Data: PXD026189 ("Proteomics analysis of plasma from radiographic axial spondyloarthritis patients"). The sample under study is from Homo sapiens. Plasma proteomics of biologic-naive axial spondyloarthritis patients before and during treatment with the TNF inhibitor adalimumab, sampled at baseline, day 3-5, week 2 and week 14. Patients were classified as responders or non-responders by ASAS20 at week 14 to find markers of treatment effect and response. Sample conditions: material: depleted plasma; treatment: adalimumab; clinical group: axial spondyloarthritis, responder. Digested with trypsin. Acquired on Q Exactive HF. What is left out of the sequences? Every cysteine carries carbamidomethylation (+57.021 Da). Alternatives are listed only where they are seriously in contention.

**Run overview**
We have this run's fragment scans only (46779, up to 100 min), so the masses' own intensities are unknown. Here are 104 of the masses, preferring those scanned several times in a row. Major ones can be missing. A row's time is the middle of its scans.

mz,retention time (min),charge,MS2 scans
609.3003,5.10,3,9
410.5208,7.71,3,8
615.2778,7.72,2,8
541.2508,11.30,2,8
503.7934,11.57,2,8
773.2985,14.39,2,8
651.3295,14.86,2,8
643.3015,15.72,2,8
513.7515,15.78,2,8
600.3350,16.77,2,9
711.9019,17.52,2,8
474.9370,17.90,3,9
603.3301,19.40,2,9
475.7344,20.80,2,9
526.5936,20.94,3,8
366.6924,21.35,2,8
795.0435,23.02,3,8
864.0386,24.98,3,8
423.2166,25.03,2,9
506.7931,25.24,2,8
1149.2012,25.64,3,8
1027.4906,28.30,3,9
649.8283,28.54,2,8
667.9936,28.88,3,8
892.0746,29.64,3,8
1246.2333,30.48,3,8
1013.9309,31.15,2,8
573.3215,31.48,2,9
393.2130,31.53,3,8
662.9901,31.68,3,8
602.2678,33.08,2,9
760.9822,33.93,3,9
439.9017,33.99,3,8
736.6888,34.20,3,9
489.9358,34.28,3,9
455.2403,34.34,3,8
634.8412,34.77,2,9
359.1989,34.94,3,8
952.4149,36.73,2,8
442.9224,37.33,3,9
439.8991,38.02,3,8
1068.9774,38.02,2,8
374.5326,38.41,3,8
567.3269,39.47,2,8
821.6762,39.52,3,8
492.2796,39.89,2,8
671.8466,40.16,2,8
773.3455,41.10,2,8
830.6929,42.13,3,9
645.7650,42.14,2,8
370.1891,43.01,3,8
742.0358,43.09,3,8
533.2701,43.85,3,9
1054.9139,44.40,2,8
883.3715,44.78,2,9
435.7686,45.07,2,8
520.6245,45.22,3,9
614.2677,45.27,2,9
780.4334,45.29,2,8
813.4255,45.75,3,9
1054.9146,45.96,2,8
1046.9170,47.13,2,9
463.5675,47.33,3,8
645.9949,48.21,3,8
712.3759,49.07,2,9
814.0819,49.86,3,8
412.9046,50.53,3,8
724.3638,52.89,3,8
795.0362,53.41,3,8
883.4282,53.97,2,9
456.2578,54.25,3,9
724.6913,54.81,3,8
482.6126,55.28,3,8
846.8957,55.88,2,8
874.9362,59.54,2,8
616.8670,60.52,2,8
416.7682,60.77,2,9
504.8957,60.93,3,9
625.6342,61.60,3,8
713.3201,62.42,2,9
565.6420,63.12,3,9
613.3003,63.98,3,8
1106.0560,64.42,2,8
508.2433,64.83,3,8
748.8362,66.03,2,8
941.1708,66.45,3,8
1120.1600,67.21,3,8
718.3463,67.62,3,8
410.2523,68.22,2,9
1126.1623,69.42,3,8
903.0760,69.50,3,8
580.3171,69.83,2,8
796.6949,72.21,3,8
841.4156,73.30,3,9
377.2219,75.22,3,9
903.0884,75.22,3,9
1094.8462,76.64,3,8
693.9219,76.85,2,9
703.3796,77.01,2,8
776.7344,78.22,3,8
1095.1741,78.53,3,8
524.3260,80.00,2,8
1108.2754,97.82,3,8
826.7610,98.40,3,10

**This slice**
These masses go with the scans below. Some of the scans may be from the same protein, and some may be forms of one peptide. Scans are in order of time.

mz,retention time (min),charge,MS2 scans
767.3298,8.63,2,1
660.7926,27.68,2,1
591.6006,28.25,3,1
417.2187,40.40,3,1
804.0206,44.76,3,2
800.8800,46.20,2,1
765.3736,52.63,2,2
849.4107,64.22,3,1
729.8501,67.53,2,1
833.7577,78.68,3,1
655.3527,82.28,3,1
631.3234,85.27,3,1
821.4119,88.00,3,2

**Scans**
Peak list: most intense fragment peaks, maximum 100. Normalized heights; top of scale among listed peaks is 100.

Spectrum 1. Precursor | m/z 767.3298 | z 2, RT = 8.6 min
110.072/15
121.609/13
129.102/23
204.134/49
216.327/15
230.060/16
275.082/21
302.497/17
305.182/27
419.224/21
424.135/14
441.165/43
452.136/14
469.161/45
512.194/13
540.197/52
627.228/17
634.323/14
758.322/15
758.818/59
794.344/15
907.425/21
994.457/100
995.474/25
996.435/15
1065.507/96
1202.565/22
Peak labels:
imm H: 110.072
y(1)-H2O: 129.102
y(2): 204.134
b(2): 275.082
y(3): 305.182
y(4): 419.224
a(4): 441.165
b(4)-NH3: 452.136
b(4): 469.161
b(5): 540.197
b(6): 627.228
y(6): 634.323
p-H2O++: 758.322
p-NH3++: 758.818
y(7): 794.344
y(8): 907.425
y(9): 994.457
y(10): 1065.507
y(11): 1202.565
Proposed sequence: CNGHASLCNTNTGK
Confidence: 0.99
Other possibilities: none found
From: Attractin (ATRN, O75882)

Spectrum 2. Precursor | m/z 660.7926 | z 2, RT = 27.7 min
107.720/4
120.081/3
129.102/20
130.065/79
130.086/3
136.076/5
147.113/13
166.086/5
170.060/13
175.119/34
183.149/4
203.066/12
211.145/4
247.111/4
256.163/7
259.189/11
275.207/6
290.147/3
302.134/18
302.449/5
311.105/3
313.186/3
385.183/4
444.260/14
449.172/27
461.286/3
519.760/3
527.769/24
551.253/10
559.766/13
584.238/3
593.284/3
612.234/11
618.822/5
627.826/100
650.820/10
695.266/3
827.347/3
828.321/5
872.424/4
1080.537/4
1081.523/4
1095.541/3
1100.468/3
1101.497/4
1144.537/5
Peak labels: -
Proposed sequence: not identified

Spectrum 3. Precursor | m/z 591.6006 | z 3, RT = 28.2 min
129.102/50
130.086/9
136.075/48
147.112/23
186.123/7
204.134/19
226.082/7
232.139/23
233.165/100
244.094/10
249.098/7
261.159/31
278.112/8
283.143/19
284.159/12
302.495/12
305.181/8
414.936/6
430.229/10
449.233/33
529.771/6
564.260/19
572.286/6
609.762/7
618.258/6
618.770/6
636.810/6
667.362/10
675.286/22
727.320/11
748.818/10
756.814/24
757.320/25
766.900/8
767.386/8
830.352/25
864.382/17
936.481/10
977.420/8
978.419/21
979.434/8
Peak labels:
y(1)-H2O: 129.102
y(1)-NH3: 130.086
imm Y: 136.075
y(1): 147.112
y(2)-H2O: 186.123
y(2): 204.134
a(2): 233.165
int. NQ[Deamidated]: 244.094
b(2): 261.159
int. YN: 278.112
y(3): 305.181
y(5): 449.233
y(6): 564.260
y(12)++: 675.286
y(7): 727.320
y(13)++: 756.814
y(13)++ isotope: 757.320
y(14)++: 830.352
y(8): 864.382
y(9): 978.419
Proposed sequence: IFYNQ[Deamidated]QNHYDGSTGK
Confidence: 0.50
Other possibilities: IFYNQQ[Deamidated]NHYDGSTGK (confidence 0.30); IFYN[Deamidated]QQNHYDGSTGK (confidence 0.15)
Same sequence; the site is what is uncertain.
From: Adiponectin (ADIPOQ, Q15848)

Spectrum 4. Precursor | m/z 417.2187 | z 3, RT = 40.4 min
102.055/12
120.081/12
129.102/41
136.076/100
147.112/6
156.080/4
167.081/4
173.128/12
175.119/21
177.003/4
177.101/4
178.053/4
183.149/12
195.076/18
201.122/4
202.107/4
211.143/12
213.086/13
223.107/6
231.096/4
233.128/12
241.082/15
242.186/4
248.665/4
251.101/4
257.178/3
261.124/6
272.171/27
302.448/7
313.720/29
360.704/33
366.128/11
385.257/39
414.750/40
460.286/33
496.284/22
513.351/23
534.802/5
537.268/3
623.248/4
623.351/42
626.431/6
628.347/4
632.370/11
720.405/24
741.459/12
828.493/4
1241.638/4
Peak labels:
a(1): 102.055
imm Y: 136.076
y(1): 175.119
int. LP-CO: 183.149
int. LP: 211.143
int. YS-CO: 223.107
a(2): 231.096
b(2)-H2O: 241.082
int. LK: 242.186
y(4)-NH3++: 248.665
int. YS: 251.101
y(4)++: 257.178
y(2): 272.171
y(5)++: 313.720
int. YSN[Deamidated]: 366.128
y(3): 385.257
y(7)++: 414.750
y(8)++: 496.284
y(4): 513.351
y(5): 626.431
y(6): 741.459
y(7): 828.493
Proposed sequence: EEYSN[Deamidated]LKLPR
Confidence: 0.99
Other possibilities: none found
From: Attractin (ATRN, O75882)

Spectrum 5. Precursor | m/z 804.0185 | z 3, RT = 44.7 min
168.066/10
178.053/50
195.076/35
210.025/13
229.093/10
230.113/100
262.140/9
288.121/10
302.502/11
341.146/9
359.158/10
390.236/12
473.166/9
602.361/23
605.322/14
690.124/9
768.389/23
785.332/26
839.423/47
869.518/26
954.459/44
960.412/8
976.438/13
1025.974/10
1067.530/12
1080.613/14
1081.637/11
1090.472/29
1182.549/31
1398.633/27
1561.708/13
Peak labels:
int. NN: 229.093
b(2): 230.113
y(2): 262.140
y(3): 390.236
y(5): 605.322
y(6): 768.389
y(7): 839.423
y(8): 954.459
y(9): 1067.530
y(18)++: 1090.472
y(10): 1182.549
y(12): 1398.633
y(13): 1561.708
Proposed sequence: TQFNNNEYSQ[Deamidated]DLDAYNTKDK with an M+1 precursor
Confidence: 0.50
Other possibilities: TQFNN[Deamidated]NEYSQ[Deamidated]DLDAYNTKDK (confidence 0.15); TQFNNN[Deamidated]EYSQ[Deamidated]DLDAYNTKDK (confidence 0.10); TQFNN[Deamidated]NEYSQDLDAYNTKDK with an M+1 precursor (confidence 0.05)
From: Apolipoprotein B-100 (APOB, P04114)

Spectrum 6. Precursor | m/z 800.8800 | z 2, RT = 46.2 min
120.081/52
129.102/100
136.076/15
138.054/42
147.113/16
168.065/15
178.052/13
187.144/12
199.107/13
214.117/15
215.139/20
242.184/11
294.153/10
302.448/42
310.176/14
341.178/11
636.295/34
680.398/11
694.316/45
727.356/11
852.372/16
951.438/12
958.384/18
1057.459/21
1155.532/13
Peak labels:
imm F: 120.081
y(1)-H2O: 129.102
imm Y: 136.076
y(1): 147.113
a(2): 187.144
b(2): 215.139
y(2): 310.176
b(4)-H2O: 341.178
y(6): 636.295
y(8): 852.372
y(9): 951.438
y(11): 1155.532
Proposed sequence: LTGSSGFVTDGPGN[Deamidated]YK
Confidence: 0.85
Other possibilities: none found
From: Attractin (ATRN, O75882)

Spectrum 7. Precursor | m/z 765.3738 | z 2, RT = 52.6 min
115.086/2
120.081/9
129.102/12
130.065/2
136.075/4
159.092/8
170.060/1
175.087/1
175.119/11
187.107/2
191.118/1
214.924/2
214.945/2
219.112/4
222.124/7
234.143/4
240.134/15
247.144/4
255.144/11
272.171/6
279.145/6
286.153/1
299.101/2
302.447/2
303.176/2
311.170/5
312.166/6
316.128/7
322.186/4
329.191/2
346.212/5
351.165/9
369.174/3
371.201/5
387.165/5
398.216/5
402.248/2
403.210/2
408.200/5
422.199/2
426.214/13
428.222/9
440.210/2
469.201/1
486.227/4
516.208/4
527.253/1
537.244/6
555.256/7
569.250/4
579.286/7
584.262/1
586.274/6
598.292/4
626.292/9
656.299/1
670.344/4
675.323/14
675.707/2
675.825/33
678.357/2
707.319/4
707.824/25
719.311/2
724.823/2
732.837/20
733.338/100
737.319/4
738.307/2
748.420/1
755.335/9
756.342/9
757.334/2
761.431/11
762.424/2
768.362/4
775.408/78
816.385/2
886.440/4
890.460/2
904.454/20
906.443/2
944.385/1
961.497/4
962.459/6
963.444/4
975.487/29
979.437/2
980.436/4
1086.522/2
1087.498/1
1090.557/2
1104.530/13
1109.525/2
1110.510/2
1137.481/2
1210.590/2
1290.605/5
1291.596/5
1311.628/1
Peak labels: -
Proposed sequence: no reliable match

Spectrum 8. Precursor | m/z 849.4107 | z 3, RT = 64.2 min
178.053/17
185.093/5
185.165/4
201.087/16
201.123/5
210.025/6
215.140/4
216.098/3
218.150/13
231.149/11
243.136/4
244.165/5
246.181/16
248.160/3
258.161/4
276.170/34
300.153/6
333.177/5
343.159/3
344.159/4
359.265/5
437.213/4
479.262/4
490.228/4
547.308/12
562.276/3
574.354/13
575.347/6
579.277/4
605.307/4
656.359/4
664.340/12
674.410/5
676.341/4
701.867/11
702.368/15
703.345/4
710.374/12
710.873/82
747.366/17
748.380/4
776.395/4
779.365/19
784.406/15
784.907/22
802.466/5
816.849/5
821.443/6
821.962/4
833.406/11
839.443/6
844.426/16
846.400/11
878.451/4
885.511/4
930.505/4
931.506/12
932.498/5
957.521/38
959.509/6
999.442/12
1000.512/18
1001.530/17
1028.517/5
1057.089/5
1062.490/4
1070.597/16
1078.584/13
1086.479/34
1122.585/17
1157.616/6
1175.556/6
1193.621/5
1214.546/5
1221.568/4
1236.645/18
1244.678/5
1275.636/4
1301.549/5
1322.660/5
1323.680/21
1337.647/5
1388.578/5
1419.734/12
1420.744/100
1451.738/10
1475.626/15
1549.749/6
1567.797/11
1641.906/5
Peak labels:
y(2)-NH3: 201.123
y(2): 218.150
int. LDA: 300.153
y(3): 333.177
b(9)++: 479.262
y(5): 547.308
b(6): 656.359
y(6): 710.374
b(8): 844.426
b(9): 957.521
y(8): 999.442
b(10): 1070.597
y(9): 1086.479
b(11): 1157.616
y(10): 1214.546
b(12): 1244.678
y(11): 1301.549
y(12): 1388.578
y(13): 1475.626
Proposed sequence: GMTRPLSTLISSSQSCQ[Deamidated]YTLDAK with an M+1 precursor
Confidence: 0.90
Other possibilities: none found
From: Apolipoprotein B-100 (APOB, P04114)

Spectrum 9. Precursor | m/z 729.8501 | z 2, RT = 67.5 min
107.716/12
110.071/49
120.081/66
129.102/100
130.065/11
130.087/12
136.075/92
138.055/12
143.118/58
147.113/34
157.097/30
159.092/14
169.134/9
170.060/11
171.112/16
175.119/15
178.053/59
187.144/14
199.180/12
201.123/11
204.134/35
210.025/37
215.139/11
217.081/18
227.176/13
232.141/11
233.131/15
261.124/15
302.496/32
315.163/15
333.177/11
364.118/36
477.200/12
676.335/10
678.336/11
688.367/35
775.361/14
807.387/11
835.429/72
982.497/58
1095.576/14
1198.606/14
Peak labels:
imm F: 120.081
y(1)-H2O: 129.102
y(1)-NH3: 130.087
y(1): 147.113
y(2): 204.134
b(2): 217.081
y(3)-H2O: 315.163
y(3): 333.177
b(3): 364.118
b(4): 477.200
y(7): 688.367
y(8): 835.429
y(9): 982.497
y(10): 1095.576
Proposed sequence: SEM[Oxidation]LFFGNAIEGK
Confidence: 0.99
Other possibilities: none found
From: Apolipoprotein B-100 (APOB, P04114)

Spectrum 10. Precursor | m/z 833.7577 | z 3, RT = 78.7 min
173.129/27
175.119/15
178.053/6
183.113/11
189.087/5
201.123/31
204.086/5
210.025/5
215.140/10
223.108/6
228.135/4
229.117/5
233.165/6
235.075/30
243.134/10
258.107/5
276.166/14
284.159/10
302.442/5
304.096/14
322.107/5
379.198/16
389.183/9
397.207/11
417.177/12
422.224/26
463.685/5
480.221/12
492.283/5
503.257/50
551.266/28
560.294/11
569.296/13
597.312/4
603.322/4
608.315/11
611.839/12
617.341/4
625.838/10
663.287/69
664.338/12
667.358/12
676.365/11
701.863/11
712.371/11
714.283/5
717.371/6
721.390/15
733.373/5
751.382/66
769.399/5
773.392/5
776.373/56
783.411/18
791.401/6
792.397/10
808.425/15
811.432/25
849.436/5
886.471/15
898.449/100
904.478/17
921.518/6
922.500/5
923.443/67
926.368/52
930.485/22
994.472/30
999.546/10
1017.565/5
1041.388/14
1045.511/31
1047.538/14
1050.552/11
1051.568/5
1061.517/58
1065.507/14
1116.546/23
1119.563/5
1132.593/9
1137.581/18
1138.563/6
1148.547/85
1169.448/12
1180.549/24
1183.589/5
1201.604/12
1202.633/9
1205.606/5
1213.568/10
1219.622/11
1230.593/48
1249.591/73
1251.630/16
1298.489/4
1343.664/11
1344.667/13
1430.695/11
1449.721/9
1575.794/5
Peak labels:
b(3): 228.135
y(4): 422.224
b(5): 480.221
y(5): 551.266
b(11)-H2O++: 560.294
b(11)++: 569.296
b(6): 608.315
b(12)++: 625.838
y(6): 664.338
b(13)-H2O++: 667.358
b(13)++: 676.365
b(7): 721.390
y(7)-H2O: 733.373
y(7): 751.382
b(8)-NH3: 791.401
b(15)-H2O++: 792.397
b(8): 808.425
y(8): 898.449
b(9)-NH3: 904.478
b(9): 921.518
b(10): 1050.552
y(9): 1061.517
b(11)-H2O: 1119.563
b(11): 1137.581
y(10): 1148.547
y(11): 1249.591
y(12)-H2O: 1344.667
y(13): 1449.721
Proposed sequence: GAVDHKLSLESLTSYFSIESSTK
Confidence: 0.99
Other possibilities: none found
From: Apolipoprotein B-100 (APOB, P04114)
Likely also present: EVGTPHGIILDSVDAAFICPGSSR (3+), giving y(1) 175.119, b(2) 229.117, y(5) 503.257, y(6) 663.287, y(7) 776.373, y(8) 923.443, y(9) 994.472, b(10) 1017.565, y(10) 1065.507, b(11) 1132.593, b(12) 1219.622, b(16) 1575.794

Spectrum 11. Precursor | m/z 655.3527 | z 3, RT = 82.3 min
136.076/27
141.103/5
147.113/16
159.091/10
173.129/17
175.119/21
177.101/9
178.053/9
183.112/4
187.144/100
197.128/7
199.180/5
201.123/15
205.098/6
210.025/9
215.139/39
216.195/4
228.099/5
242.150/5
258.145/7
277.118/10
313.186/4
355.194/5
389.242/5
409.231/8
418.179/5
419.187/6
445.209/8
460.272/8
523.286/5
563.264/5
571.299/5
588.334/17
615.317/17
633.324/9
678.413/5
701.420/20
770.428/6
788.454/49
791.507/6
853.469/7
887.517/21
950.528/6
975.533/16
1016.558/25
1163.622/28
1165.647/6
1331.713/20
Peak labels:
y(1): 147.113
int. SL-CO: 173.129
int. SL-H2O: 183.112
a(2): 187.144
b(2)-H2O: 197.128
int. SL: 201.123
b(2): 215.139
int. LQ: 242.150
y(2)-H2O: 258.145
int. FE: 277.118
int. LQA: 313.186
y(3): 389.242
int. PAFE: 445.209
y(4): 460.272
y(5)-NH3: 571.299
y(5): 588.334
b(6)-H2O: 615.317
b(6): 633.324
y(6): 701.420
y(7)-H2O: 770.428
y(7): 788.454
y(8): 887.517
y(9): 1016.558
y(10): 1163.622
y(12): 1331.713
Proposed sequence: TILGTM[Oxidation]PAFEVSLQALQ[Deamidated]K
Confidence: 0.98
Other possibilities: none found
From: Apolipoprotein B-100 (APOB, P04114)

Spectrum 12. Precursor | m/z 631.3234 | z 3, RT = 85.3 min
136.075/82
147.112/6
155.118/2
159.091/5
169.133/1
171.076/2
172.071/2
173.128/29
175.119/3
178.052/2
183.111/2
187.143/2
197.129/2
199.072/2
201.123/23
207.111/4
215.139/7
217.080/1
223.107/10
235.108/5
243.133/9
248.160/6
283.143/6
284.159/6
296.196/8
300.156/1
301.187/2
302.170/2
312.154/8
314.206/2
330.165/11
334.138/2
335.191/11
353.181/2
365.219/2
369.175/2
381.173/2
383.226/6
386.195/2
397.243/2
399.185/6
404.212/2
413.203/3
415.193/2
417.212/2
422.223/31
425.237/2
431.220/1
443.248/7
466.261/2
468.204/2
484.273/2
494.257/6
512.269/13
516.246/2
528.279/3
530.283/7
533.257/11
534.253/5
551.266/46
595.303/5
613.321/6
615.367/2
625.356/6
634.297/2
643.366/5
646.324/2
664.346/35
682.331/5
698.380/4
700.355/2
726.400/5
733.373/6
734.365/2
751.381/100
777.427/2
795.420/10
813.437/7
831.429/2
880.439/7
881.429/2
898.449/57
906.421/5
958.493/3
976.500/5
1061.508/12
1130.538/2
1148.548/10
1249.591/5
Relative to scan 10, this peptide measures about 607.30 Da lighter. Shared peaks include scan 10's y(4), y(5), y(6), y(7), y(8), y(9), y(10) and y(11). Moved by the same mass: scan 10's b(8) to 201.123 (b(2) here), b(9) to 314.206 (b(3) here), b(10) to 443.248 (b(4) here), b(11) to 530.283 (b(5) here).
Peak labels:
imm Y: 136.075
y(1): 147.112
a(2): 173.128
b(2)-H2O: 183.111
int. LT-CO: 187.143
int. LT-H2O: 197.129
int. ES-H2O: 199.072
b(2): 201.123
int. FS-CO: 207.111
int. LT: 215.139
int. ES: 217.080
int. FS: 235.108
int. LE: 243.133
y(2): 248.160
int. SLT-H2O: 284.159
b(3)-H2O: 296.196
int. SLT: 302.170
int. SLE-H2O: 312.154
b(3): 314.206
int. SLE: 330.165
y(3): 335.191
y(4)-H2O: 404.212
y(4): 422.223
b(4)-H2O: 425.237
b(4): 443.248
b(5)-H2O: 512.269
b(5): 530.283
y(5)-H2O: 533.257
y(5): 551.266
a(6): 615.367
b(6)-H2O: 625.356
b(6): 643.366
y(6): 664.346
b(7)-H2O: 726.400
y(7)-H2O: 733.373
y(7): 751.381
b(8)-H2O: 813.437
y(8)-H2O: 880.439
y(8)-NH3: 881.429
y(8): 898.449
b(9)-H2O: 976.500
y(9): 1061.508
y(10)-H2O: 1130.538
y(10): 1148.548
y(11): 1249.591
Proposed sequence: LSLESLTSYFSIESSTK
Confidence: 0.99
Other possibilities: none found
From: Apolipoprotein B-100 (APOB, P04114)

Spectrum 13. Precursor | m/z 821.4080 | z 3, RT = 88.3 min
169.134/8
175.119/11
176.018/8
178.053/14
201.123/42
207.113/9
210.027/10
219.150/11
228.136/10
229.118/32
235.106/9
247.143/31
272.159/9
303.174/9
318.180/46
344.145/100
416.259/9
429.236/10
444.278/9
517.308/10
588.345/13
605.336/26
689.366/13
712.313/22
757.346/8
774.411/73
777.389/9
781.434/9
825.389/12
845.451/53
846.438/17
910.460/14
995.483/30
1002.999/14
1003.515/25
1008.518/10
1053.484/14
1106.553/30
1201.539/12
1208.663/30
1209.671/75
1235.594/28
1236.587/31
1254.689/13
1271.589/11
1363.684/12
Peak labels:
y(1): 175.119
a(2): 201.123
b(2): 229.118
y(2): 303.174
b(3): 344.145
y(3): 416.259
y(4): 517.308
y(5): 588.345
y(7): 774.411
y(8): 845.451
y(16)++: 910.460
y(17)++: 1003.515
y(10): 1106.553
y(11): 1235.594
y(11) isotope: 1236.587
y(12): 1363.684
Proposed sequence: IDDIWN[Deamidated]LEVKENFAGEATLQR
Confidence: 0.40
Other possibilities: none found
From: Apolipoprotein B-100 (APOB, P04114), if the peptide is right

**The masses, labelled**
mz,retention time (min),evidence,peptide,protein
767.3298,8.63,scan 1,CNGHASLCNTNTGK,ATRN
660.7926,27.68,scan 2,unknown,-
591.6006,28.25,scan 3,IFYNQ[Deamidated]QNHYDGSTGK (site uncertain),ADIPOQ
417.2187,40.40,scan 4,EEYSN[Deamidated]LKLPR,ATRN
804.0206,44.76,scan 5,TQFNNNEYSQ[Deamidated]DLDAYNTKDK with an M+1 precursor (modification uncertain),APOB
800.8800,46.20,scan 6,LTGSSGFVTDGPGN[Deamidated]YK,ATRN
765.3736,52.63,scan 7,unknown,-
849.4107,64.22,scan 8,GMTRPLSTLISSSQSCQ[Deamidated]YTLDAK with an M+1 precursor,APOB
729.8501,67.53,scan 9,SEM[Oxidation]LFFGNAIEGK,APOB
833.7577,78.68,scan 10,GAVDHKLSLESLTSYFSIESSTK,APOB
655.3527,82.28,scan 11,TILGTM[Oxidation]PAFEVSLQALQ[Deamidated]K,APOB
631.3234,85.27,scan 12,LSLESLTSYFSIESSTK,APOB
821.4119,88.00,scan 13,IDDIWN[Deamidated]LEVKENFAGEATLQR (only a guess),"APOB, if the peptide is right"

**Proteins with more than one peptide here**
- Scans 1, 4 and 6: 3 peptides of Attractin (ATRN, O75882). These scans cover residues 138-153, 332-341 and 1111-1124 of its 1429 residues.
- Scans 5, 8, 9, 10, 11 and 12: 6 peptides of Apolipoprotein B-100 (APOB, P04114). These scans cover residues 230-252, 1985-2004, 2592-2609, 2841-2853 and 3475-3497 of its 4563 residues. Scan 13 may belong here too.